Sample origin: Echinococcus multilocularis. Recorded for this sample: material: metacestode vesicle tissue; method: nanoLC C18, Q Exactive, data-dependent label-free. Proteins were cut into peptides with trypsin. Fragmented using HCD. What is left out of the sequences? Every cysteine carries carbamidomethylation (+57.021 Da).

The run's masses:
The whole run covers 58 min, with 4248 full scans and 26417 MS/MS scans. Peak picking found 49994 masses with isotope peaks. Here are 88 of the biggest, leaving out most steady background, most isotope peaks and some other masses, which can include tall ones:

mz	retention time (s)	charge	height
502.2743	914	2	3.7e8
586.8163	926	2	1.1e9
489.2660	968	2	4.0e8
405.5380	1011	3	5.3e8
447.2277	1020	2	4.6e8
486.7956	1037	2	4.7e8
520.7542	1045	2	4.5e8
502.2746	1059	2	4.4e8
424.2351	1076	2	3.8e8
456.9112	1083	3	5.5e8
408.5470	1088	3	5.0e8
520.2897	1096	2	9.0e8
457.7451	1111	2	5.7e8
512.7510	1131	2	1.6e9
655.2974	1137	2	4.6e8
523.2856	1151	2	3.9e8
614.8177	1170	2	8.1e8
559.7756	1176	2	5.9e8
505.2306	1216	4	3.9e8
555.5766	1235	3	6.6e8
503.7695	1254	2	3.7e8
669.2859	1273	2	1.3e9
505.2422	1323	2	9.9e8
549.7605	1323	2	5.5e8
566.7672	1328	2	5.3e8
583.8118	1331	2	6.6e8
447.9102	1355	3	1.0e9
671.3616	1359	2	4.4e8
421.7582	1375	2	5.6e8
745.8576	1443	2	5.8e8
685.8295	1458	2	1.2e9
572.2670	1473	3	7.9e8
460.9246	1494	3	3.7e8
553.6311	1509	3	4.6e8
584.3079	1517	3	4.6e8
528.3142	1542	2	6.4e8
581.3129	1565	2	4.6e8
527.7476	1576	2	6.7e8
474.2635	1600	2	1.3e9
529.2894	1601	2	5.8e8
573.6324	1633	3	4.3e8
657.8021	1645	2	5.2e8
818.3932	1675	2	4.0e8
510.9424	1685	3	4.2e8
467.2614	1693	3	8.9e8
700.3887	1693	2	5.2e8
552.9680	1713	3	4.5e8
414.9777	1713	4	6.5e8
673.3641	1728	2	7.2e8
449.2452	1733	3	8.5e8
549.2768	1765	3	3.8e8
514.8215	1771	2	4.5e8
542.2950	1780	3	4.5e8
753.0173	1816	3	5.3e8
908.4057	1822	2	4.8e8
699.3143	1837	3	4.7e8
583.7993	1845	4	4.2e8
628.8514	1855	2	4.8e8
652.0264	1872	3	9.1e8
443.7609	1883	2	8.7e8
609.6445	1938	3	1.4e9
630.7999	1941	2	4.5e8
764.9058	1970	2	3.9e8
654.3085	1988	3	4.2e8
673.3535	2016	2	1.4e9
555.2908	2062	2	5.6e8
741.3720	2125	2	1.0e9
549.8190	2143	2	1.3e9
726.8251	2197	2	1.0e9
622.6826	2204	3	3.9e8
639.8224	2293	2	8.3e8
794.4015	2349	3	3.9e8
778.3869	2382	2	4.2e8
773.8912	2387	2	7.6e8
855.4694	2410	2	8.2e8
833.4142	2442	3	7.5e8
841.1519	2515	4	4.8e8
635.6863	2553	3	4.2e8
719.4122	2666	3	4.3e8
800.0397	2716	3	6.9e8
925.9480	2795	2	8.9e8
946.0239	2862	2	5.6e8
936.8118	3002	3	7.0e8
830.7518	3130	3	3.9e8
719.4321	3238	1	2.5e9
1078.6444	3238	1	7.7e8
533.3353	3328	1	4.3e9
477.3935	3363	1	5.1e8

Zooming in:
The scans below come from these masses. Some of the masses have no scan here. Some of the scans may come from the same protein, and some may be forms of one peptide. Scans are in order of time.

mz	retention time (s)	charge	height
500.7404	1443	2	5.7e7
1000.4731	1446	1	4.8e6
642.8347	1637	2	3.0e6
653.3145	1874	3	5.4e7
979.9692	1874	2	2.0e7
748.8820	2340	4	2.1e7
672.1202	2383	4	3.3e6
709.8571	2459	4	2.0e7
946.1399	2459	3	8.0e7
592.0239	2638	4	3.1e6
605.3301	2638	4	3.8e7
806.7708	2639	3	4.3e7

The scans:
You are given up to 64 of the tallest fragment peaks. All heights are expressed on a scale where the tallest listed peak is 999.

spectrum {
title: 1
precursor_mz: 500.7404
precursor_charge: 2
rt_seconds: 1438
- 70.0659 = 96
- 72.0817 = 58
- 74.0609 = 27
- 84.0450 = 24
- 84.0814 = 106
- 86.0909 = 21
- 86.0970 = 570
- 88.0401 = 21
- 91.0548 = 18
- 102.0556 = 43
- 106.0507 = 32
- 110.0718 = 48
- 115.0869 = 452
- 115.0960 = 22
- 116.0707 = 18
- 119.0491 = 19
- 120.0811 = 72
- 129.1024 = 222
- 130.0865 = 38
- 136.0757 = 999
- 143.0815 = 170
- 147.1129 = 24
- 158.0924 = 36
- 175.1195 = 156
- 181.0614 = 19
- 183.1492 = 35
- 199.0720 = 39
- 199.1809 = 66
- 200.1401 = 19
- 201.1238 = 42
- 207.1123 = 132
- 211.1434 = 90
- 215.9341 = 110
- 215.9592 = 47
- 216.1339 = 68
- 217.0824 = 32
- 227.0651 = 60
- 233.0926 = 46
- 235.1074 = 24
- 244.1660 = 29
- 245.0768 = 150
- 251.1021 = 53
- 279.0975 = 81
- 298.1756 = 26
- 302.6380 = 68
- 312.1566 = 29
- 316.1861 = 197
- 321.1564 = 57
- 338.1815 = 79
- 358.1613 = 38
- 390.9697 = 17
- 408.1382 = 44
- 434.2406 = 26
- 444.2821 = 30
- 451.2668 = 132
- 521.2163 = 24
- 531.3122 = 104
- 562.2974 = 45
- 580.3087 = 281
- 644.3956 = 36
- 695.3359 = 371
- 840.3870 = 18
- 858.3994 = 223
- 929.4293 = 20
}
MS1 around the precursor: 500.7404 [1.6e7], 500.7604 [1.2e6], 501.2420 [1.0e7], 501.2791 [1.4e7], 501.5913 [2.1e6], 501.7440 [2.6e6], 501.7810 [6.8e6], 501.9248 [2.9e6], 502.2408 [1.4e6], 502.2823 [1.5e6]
Peptide candidates:
1. AAYDELYR [very strong]
Source protein: Spectrin beta chain (EmuJ_000849000, A0A068YF82)
Peak labels: 136.0757 (immonium Y), 86.0970 (immonium L/I), 115.0869 (a2), 695.3359 (y5), 580.3087 (y4), 858.3994 (y6), 143.0815 (b2), 175.1195 (y1), 245.0768 (int(DE)), 207.1123 (int(AY-28)), 451.2668 (y3), 279.0975 (int(YD)), 338.1815 (y2), 227.0651 (int(DE-18)), 321.1564 (y2-17), 251.1021 (int(YD-28)), 562.2974 (y4-18), 408.1382 (int(YDE)), 102.0556 (immonium E), 358.1613 (int(DEL)), 158.0924 (y1-17), 217.0824 (int(DE-28)), 434.2406 (y3-17), 235.1074 (int(AY)), 84.0450 (immonium E-18), 88.0401 (immonium D), 929.4293 (y7), 840.3870 (y6-18)

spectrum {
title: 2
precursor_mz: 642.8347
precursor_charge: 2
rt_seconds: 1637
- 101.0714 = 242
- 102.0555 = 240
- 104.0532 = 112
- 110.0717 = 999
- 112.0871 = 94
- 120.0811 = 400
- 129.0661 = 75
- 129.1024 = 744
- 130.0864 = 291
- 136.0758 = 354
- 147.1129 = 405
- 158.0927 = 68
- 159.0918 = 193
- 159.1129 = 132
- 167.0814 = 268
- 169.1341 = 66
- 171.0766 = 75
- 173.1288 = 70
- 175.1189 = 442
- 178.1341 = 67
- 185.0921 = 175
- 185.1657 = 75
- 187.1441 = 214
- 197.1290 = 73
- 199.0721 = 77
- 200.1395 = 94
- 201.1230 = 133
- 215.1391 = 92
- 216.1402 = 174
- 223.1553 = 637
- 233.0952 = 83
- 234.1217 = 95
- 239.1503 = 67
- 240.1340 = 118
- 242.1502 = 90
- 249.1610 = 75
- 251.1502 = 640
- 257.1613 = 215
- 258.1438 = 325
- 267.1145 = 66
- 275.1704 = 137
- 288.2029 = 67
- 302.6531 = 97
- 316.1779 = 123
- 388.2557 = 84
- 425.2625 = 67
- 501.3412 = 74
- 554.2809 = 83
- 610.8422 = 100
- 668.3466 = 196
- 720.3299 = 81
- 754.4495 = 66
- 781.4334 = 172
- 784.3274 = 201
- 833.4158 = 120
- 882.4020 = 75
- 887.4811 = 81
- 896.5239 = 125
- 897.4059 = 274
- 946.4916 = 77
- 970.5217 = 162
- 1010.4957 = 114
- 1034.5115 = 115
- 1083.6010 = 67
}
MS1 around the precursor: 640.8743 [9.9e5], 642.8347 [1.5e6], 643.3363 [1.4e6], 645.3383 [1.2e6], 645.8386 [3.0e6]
Peptide candidates:
1. HLM(ox)GVDDLLQK [very strong]
Source protein: Spectrin beta chain (EmuJ_000849000, A0A068YF82)
Peak labels: 110.0717 (immonium H), 129.1024 (y1-18), 251.1502 (b2), 223.1553 (a2), 147.1129 (y1), 258.1438 (y2-17), 130.0864 (y1-17), 897.4059 (b8), 101.0714 (immonium Q), 257.1613 (y2-18), 784.3274 (b7), 970.5217 (y9-64), 275.1704 (y2), 833.4158 (b8-64), 1034.5115 (y9), 1010.4957 (b9), 104.0532 (immonium M), 388.2557 (y3), 554.2809 (b5), 887.4811 (y8), 720.3299 (b7-64), 946.4916 (b9-64), 501.3412 (y4), 1083.6010 (y10-64)

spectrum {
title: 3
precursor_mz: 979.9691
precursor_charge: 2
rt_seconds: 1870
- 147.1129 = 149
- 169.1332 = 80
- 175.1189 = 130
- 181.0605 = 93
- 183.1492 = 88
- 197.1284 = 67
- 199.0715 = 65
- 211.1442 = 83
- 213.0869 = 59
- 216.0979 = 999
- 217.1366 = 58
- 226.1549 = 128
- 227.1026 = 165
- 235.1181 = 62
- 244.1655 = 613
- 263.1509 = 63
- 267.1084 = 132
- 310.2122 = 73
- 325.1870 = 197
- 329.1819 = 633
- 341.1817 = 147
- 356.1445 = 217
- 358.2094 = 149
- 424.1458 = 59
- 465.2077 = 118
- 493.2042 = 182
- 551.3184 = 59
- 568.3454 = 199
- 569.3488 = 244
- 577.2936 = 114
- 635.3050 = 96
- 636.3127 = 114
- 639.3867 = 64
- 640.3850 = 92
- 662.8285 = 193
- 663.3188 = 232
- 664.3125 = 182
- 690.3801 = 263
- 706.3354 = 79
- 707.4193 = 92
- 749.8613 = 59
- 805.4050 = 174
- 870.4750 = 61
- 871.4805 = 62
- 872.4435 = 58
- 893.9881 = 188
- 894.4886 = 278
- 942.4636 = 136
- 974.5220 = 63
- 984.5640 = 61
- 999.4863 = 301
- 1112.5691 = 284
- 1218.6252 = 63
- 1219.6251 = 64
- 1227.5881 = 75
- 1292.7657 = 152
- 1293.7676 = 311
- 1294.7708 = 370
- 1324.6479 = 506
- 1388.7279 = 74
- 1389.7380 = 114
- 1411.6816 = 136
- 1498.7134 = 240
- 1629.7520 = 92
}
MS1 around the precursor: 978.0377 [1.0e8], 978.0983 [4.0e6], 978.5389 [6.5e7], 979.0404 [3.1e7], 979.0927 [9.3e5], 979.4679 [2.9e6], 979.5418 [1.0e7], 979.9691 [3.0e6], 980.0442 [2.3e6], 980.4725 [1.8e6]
Peptide candidates:
1. SQLMSSPDLGHDLSSVER picked at isotope +1 [very strong]
Source protein: Spectrin beta chain (EmuJ_000849000, A0A068YF82)
Peak labels: 216.0979 (b2), 329.1819 (b3), 1324.6479 (y12), 999.4863 (y9), 1112.5691 (y10), 690.3801 (y6), 1498.7134 (y14), 662.8285 (y12^2), 805.4050 (y7), 1411.6816 (y13), 942.4636 (y8), 175.1189 (y1), 577.2936 (y5), 1629.7520 (y15), 1227.5881 (y11), 199.0715 (b2-17), 213.0869 (int(PD)), 749.8613 (y14^2)

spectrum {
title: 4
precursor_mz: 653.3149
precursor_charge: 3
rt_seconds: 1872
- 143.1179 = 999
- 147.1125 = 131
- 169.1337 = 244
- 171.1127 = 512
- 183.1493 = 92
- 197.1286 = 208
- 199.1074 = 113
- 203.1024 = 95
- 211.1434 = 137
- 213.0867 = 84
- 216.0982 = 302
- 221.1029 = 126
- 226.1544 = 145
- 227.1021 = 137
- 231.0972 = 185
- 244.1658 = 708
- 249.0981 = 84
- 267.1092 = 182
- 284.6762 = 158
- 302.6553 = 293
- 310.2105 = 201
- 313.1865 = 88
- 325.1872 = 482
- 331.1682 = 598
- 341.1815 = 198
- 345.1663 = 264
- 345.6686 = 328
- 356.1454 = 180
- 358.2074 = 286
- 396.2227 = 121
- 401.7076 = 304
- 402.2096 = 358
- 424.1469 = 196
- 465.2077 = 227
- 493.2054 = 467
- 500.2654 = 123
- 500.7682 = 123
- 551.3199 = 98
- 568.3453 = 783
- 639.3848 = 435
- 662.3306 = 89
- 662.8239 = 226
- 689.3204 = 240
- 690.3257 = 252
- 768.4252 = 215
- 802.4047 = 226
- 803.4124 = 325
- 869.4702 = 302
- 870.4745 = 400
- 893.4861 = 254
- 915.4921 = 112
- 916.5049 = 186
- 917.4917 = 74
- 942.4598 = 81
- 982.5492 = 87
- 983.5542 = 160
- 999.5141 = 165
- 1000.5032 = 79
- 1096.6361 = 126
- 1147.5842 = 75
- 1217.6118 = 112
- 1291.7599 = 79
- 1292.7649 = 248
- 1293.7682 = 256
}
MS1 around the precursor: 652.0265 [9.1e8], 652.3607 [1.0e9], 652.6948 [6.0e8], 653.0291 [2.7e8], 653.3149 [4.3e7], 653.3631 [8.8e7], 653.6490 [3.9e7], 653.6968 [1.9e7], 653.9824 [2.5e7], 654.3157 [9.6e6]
Peptide candidates:
1. SQLMSSPDLGHDLSSVER [very weak]
Source protein: Spectrin beta chain (EmuJ_000849000, A0A068YF82), if the peptide is right
Peak labels: 216.0982 (b2), 662.8239 (y12^2), 942.4598 (y8)
Likely also present: VAPEEHPVLLTEAPLNPK, 3+, precursor 652.03. Ions: 147.1125 (y1), 171.1127 (b2), 244.1658 (y2), 358.2074 (y3), 568.3453 (y5), 639.3848 (y6), 768.4252 (y7), 869.4702 (y8), 1291.7599 (y12)

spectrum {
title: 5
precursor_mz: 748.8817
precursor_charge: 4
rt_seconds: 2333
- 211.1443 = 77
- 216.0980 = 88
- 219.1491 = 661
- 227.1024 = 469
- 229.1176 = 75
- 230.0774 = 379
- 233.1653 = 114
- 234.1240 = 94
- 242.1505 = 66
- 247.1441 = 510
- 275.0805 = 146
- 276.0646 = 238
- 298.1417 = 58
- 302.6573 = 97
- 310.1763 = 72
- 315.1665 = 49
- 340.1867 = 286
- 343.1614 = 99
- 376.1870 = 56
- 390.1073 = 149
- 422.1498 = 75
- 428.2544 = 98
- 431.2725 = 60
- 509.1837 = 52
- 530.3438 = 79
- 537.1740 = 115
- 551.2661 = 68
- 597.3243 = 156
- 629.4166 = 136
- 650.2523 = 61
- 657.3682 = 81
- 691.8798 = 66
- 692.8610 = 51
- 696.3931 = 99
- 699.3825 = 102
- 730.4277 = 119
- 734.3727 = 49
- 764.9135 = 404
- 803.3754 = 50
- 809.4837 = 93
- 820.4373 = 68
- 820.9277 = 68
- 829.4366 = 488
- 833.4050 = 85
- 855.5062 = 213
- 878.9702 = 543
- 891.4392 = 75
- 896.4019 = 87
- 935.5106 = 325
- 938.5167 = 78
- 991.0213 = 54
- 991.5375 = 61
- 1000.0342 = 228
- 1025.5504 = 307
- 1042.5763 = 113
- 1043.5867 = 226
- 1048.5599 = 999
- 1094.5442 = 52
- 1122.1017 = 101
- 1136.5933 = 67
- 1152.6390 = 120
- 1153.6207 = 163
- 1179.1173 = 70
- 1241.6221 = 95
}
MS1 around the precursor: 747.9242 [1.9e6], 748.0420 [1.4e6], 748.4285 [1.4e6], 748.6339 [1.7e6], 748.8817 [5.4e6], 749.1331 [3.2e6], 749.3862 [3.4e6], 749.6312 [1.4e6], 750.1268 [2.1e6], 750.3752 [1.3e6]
Peptide candidates:
1. VFIDCNFPEIVEGYRPAEPEVVQKR picked at isotope +1 [very strong]
Source protein: Spectrin beta chain (EmuJ_000849000, A0A068YF82)
Peak labels: 1048.5599 (y18^2), 219.1491 (a2), 878.9702 (y15^2), 247.1441 (b2), 829.4366 (y14^2), 227.1024 (int(PE)), 764.9135 (y13^2), 935.5106 (y16^2), 340.1867 (int(PEI)), 276.0646 (int(DC)), 1000.0342 (y17^2), 855.5062 (y7), 390.1073 (int(DCN)), 275.0805 (int(CN)), 629.4166 (y5), 1152.6390 (y10), 537.1740 (int(DCNF)), 699.3825 (y18^3), 1122.1017 (y19^2), 428.2544 (y7^2), 896.4019 (b7), 530.3438 (y4), 229.1176 (int(ID)), 422.1498 (int(CNF)), 1179.1173 (y20^2), 820.9277 (y14-17^2), 820.4373 (y14-18^2), 431.2725 (y3), 298.1417 (int(PAE)), 376.1870 (int(FID)), 991.0213 (y17-18^2)

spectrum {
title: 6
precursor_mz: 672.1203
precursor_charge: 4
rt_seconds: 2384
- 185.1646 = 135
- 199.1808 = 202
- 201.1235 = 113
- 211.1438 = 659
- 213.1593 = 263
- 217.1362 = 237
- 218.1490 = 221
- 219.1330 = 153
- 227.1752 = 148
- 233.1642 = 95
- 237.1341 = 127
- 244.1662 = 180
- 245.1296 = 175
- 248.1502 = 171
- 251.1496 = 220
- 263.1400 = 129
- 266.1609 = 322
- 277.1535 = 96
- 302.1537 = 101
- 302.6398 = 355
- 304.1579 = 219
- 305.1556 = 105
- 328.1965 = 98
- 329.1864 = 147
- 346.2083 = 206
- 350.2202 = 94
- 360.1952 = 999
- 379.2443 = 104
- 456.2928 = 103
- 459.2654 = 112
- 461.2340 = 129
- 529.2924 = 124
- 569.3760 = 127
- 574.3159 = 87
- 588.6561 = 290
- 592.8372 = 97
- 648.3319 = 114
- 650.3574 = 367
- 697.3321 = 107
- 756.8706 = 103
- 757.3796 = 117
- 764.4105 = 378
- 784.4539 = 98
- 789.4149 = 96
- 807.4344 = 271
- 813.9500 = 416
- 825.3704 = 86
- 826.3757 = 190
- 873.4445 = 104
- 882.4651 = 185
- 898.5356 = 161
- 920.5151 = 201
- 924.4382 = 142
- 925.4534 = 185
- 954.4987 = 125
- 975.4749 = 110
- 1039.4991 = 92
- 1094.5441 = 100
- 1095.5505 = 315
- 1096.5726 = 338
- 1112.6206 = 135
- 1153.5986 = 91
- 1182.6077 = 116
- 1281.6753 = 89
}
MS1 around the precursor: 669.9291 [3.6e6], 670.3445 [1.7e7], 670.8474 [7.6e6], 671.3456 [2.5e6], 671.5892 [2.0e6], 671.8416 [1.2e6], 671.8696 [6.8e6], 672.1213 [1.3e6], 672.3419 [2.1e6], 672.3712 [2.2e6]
Peptide candidates:
1. HKLLEADIHVLDDRLNQVLDQAK picked at isotope +2 [very strong]
Source protein: Spectrin beta chain (EmuJ_000849000, A0A068YF82)
Peak labels: 813.9500 (y14^2), 764.4105 (y13^2), 650.3574 (y11^2), 1096.5726 (y19^2), 266.1609 (b2), 588.6561 (y15^3), 807.4344 (b7), 218.1490 (y2), 346.2083 (y3), 920.5151 (b8), 882.4651 (y15^2), 248.1502 (b2-18), 329.1864 (y3-17), 461.2340 (y4), 529.2924 (b9^2), 201.1235 (y2-17), 379.2443 (b3), 328.1965 (y6-18^2), 592.8372 (y10^2), 789.4149 (b7-18), 350.2202 (int(IHV)), 1281.6753 (y11-18), 574.3159 (y5)

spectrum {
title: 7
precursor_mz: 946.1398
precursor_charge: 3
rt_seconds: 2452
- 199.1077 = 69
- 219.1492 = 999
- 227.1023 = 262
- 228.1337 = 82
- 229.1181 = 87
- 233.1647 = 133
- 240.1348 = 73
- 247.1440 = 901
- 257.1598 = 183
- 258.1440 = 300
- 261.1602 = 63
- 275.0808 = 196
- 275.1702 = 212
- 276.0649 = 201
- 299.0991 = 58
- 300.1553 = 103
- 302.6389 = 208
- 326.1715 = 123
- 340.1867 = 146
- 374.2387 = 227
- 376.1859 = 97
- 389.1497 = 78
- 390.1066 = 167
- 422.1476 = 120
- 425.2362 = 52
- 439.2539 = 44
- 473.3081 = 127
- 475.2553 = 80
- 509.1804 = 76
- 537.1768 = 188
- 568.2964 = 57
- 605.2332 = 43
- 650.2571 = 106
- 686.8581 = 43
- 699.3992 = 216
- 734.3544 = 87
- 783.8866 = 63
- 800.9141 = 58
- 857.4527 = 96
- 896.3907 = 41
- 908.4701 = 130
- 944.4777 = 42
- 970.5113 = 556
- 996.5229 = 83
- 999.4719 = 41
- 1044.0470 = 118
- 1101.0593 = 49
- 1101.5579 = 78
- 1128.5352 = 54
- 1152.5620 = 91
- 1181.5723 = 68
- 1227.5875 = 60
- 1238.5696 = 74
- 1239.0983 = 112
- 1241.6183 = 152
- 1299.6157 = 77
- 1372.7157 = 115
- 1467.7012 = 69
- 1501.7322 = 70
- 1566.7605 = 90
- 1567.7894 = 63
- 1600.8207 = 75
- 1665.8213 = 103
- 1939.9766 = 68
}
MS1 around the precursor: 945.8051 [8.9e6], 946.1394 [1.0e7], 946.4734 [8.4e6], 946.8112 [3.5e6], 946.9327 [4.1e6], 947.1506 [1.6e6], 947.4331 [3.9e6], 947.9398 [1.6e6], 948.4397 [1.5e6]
Peptide candidates:
1. VFIDCNFPEIVEGYRPAEPEVVQK picked at isotope +1 [very strong]
Source protein: Spectrin beta chain (EmuJ_000849000, A0A068YF82)
Peak labels: 219.1492 (a2), 247.1440 (b2), 970.5113 (y17^2), 258.1440 (y2-17), 227.1023 (int(PE)), 374.2387 (y3), 699.3992 (y6), 275.1702 (y2), 276.0649 (int(DC)), 275.0808 (int(CN)), 537.1768 (int(DCNF)), 257.1598 (y2-18), 390.1066 (int(DCN)), 340.1867 (int(PEI)), 233.1647 (int(FI-28)), 473.3081 (y4), 326.1715 (int(PEV)), 422.1476 (int(CNF)), 1044.0470 (y18^2), 1372.7157 (y12), 376.1859 (int(FID)), 857.4527 (y15^2), 229.1181 (int(ID)), 996.5229 (y9), 228.1337 (int(VQ)), 475.2553 (b4), 389.1497 (int(IDC)), 1101.5579 (y19^2 isotope), 1600.8207 (y14), 1238.5696 (y21^2), 1501.7322 (y13), 199.1077 (int(PE-28)), 1939.9766 (y17), 261.1602 (int(FI)), 800.9141 (y14^2), 568.2964 (y10-17^2), 425.2362 (int(PEVV)), 1101.0593 (y19^2), 439.2539 (int(PEIV)), 686.8581 (y12^2), 896.3907 (b7)

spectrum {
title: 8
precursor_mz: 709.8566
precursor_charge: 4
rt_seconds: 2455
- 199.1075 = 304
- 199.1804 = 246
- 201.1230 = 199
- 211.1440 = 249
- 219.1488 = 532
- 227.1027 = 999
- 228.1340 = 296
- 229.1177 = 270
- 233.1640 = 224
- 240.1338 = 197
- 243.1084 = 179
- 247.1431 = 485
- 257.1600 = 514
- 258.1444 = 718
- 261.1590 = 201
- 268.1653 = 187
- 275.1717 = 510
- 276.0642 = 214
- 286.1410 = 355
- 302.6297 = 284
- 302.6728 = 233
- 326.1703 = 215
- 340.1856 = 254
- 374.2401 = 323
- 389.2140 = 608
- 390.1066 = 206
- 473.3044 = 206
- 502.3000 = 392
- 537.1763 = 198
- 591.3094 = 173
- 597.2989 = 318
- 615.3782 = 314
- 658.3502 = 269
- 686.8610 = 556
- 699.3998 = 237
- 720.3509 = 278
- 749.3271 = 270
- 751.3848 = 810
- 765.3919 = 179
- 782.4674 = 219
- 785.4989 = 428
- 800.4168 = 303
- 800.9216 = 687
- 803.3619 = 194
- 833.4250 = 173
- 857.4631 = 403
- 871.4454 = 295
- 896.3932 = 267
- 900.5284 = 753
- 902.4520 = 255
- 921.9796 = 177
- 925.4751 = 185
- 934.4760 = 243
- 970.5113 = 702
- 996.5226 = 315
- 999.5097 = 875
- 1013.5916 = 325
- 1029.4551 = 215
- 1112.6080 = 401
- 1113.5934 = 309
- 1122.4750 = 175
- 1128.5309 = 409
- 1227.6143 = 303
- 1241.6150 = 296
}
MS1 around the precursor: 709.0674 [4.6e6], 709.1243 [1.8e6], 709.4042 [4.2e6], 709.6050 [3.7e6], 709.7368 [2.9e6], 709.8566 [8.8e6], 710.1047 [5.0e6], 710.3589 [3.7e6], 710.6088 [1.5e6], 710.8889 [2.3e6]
Peptide candidates:
1. VFIDCNFPEIVEGYRPAEPEVVQK picked at isotope +1 [very strong]
Source protein: Spectrin beta chain (EmuJ_000849000, A0A068YF82)
Peak labels: 751.3848 (y13^2), 258.1444 (y2-17), 970.5113 (y17^2), 800.9216 (y14^2), 686.8610 (y12^2), 219.1488 (a2), 257.1600 (y2-18), 275.1717 (y2), 247.1431 (b2), 857.4631 (y15^2), 286.1410 (int(VEG)), 374.2401 (y3), 996.5226 (y9), 749.3271 (b6), 658.3502 (y11^2), 896.3932 (b7), 340.1856 (int(PEI)), 699.3998 (y6), 326.1703 (int(PEV)), 473.3044 (y4), 390.1066 (int(DCN)), 537.1763 (int(DCNF)), 921.9796 (y16^2), 1122.4750 (b9)

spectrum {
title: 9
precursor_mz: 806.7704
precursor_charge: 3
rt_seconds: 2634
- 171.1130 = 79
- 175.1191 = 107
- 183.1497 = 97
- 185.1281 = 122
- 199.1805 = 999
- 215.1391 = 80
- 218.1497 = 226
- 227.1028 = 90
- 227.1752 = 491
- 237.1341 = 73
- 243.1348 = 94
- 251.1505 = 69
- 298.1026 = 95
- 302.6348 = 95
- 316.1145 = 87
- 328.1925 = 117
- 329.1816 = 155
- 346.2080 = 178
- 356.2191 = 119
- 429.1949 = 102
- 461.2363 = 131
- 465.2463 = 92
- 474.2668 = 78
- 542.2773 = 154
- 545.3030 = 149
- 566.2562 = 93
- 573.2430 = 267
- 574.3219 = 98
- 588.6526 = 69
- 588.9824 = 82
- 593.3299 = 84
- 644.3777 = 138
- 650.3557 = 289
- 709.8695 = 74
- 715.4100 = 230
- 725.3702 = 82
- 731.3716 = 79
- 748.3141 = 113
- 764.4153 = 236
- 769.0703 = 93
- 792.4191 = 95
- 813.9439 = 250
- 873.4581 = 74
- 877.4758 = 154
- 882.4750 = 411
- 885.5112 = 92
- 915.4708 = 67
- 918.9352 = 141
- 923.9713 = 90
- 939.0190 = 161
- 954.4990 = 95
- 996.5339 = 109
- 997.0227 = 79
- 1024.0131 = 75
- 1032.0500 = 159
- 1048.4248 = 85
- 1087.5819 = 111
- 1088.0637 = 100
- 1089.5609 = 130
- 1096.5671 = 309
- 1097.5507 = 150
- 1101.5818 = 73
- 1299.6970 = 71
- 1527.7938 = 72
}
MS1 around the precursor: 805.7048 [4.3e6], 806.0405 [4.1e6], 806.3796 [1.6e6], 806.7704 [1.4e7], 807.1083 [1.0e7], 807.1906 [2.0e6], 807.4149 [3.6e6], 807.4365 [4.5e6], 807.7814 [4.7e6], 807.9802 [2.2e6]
Peptide candidates:
1. LLEADIHVLDDRLNQVLDQAK [very strong]
Source protein: Spectrin beta chain (EmuJ_000849000, A0A068YF82)
Peak labels: 199.1805 (a2), 227.1752 (b2), 882.4750 (y15^2), 1096.5671 (y19^2), 650.3557 (y11^2), 813.9439 (y14^2), 764.4153 (y13^2), 218.1497 (y2), 346.2080 (y3), 939.0190 (y16^2), 1032.0500 (y18^2), 329.1816 (y3-17), 542.2773 (b5), 461.2363 (y4), 356.2191 (b3), 328.1925 (y6-18^2), 1087.5819 (y19-18^2), 996.5339 (y17^2), 429.1949 (int(LEAD)), 1088.0637 (y19-17^2), 574.3219 (y5), 792.4191 (b7), 298.1026 (int(EAD-18)), 243.1348 (int(LE)), 465.2463 (int(DIHV)), 316.1145 (int(EAD)), 215.1391 (int(LE-28)), 873.4581 (b15^2), 237.1341 (int(HV)), 1101.5818 (b10-18), 1527.7938 (y13), 1299.6970 (y11), 251.1505 (int(IH))
Likely also present: LITVEDHGPEGGLSEAVAVALGER, 3+, precursor 807.09. Ions: 175.1191 (y1), 474.2668 (y4), 545.3030 (y5), 715.4100 (y7), 885.5112 (y9)

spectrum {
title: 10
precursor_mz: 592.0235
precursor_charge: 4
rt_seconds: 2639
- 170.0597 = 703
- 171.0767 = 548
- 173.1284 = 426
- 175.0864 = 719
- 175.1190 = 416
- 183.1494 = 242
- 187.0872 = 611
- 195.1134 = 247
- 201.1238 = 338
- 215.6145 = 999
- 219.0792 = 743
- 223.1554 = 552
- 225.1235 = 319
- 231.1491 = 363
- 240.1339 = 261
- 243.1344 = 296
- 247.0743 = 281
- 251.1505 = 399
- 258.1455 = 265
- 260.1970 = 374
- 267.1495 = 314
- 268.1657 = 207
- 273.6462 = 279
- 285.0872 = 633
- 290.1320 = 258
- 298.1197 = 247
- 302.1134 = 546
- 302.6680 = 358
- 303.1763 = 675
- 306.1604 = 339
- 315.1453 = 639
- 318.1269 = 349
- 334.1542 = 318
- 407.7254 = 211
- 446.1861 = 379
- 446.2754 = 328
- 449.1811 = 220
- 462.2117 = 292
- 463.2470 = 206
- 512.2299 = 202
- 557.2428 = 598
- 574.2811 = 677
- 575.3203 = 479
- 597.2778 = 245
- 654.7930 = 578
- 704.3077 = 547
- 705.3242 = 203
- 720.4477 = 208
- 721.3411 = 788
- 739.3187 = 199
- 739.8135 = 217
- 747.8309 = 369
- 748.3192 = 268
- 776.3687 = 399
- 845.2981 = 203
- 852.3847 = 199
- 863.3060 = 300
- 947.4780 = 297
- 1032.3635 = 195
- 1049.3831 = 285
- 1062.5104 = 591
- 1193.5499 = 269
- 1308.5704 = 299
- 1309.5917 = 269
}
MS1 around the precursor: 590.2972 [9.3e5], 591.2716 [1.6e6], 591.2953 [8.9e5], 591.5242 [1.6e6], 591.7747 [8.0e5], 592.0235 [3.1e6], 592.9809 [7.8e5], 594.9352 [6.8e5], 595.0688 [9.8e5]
Peptide candidates:
1. KMWQFFWDMDDEKEWIK picked at isotope +3 [very strong]
Source protein: Spectrin beta chain (EmuJ_000849000, A0A068YF82)
Peak labels: 721.3411 (b5), 574.2811 (b4), 1062.5104 (y8), 654.7930 (y10^2), 575.3203 (y4), 446.1861 (int(MWQ)), 260.1970 (y2), 747.8309 (y11^2), 446.2754 (y3), 1308.5704 (y10), 947.4780 (y7), 462.2117 (int(WQF)), 1193.5499 (y9), 597.2778 (y9^2), 449.1811 (int(FWD)), 407.7254 (y6-18^2), 739.3187 (b16^3)

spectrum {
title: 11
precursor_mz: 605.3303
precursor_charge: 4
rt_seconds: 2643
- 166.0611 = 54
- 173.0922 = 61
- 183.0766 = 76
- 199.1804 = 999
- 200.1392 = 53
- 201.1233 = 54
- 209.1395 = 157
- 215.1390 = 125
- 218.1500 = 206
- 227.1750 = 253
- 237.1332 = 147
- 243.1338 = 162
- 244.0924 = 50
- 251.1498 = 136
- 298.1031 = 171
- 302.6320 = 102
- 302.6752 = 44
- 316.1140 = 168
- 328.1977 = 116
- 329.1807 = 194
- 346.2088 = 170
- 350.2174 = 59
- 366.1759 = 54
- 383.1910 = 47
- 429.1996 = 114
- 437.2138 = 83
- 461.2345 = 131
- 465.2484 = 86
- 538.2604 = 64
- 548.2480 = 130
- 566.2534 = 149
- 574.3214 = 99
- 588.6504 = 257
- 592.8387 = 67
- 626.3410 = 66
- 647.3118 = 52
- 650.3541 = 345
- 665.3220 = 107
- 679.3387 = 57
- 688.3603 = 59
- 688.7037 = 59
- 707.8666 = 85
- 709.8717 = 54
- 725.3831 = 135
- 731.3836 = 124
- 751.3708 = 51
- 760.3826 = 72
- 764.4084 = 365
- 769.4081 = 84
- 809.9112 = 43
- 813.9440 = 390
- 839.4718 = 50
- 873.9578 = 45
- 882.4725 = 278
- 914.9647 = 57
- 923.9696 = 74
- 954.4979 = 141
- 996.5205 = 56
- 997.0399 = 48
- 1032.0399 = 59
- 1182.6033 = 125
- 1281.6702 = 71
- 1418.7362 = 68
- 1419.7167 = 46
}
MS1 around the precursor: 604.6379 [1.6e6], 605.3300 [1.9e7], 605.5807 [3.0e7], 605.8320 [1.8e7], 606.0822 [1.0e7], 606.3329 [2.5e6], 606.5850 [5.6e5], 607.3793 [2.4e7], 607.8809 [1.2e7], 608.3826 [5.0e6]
The same neutral mass as scan 9, at another charge and at about the same time. Recurring here: that scan's y4, y5, y11^2, y13^2, y14^2, y15^2, y17^2 and y18^2.
Peptide candidates:
1. LLEADIHVLDDRLNQVLDQAK [very strong]
Source protein: Spectrin beta chain (EmuJ_000849000, A0A068YF82)
Peak labels: 199.1804 (a2), 813.9440 (y14^2), 764.4084 (y13^2), 650.3541 (y11^2), 882.4725 (y15^2), 588.6504 (y15^3), 227.1750 (b2), 218.1500 (y2), 329.1807 (y3-17), 298.1031 (int(EAD-18)), 346.2088 (y3), 316.1140 (int(EAD)), 243.1338 (int(LE)), 209.1395 (int(HV-28)), 237.1332 (int(HV)), 251.1498 (int(IH)), 461.2345 (y4), 215.1390 (int(LE-28)), 731.3836 (y19^3), 328.1977 (y3-18), 429.1996 (int(LEAD)), 574.3214 (y5), 465.2484 (int(DIHV)), 707.8666 (y12^2), 437.2138 (int(ADIH)), 592.8387 (y10^2), 626.3410 (y16^3), 688.3603 (y18^3), 350.2174 (int(IHV)), 1032.0399 (y18^2), 996.5205 (y17^2), 366.1759 (int(DIH)), 201.1233 (y2-17), 200.1392 (y2-18), 244.0924 (int(DQ)), 873.9578 (y15-17^2)

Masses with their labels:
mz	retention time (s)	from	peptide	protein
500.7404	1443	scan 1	AAYDELYR	Spectrin beta chain (A0A068YF82)
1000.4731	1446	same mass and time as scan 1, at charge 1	AAYDELYR	Spectrin beta chain (A0A068YF82)
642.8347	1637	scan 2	HLM(ox)GVDDLLQK	Spectrin beta chain (A0A068YF82)
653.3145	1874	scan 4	SQLMSSPDLGHDLSSVER (only a guess)	Spectrin beta chain (A0A068YF82), if the peptide is right
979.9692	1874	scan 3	SQLMSSPDLGHDLSSVER picked at isotope +1	Spectrin beta chain (A0A068YF82)
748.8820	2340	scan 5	VFIDCNFPEIVEGYRPAEPEVVQKR picked at isotope +1	Spectrin beta chain (A0A068YF82)
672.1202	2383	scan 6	HKLLEADIHVLDDRLNQVLDQAK picked at isotope +2	Spectrin beta chain (A0A068YF82)
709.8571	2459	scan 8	VFIDCNFPEIVEGYRPAEPEVVQK picked at isotope +1	Spectrin beta chain (A0A068YF82)
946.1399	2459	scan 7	VFIDCNFPEIVEGYRPAEPEVVQK picked at isotope +1	Spectrin beta chain (A0A068YF82)
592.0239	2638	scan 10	KMWQFFWDMDDEKEWIK picked at isotope +3	Spectrin beta chain (A0A068YF82)
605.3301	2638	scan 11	LLEADIHVLDDRLNQVLDQAK	Spectrin beta chain (A0A068YF82)
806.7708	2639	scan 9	LLEADIHVLDDRLNQVLDQAK	Spectrin beta chain (A0A068YF82)

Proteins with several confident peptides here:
- Scans 1, 2, 3, 5, 6, 7, 8, 9, 10 and 11: 8 peptides of Spectrin beta chain (EmuJ_000849000, A0A068YF82). These scans cover residues 545-603, 609-616, 630-646 and 649-666 of its 2332 residues. Scan 4 may belong here too.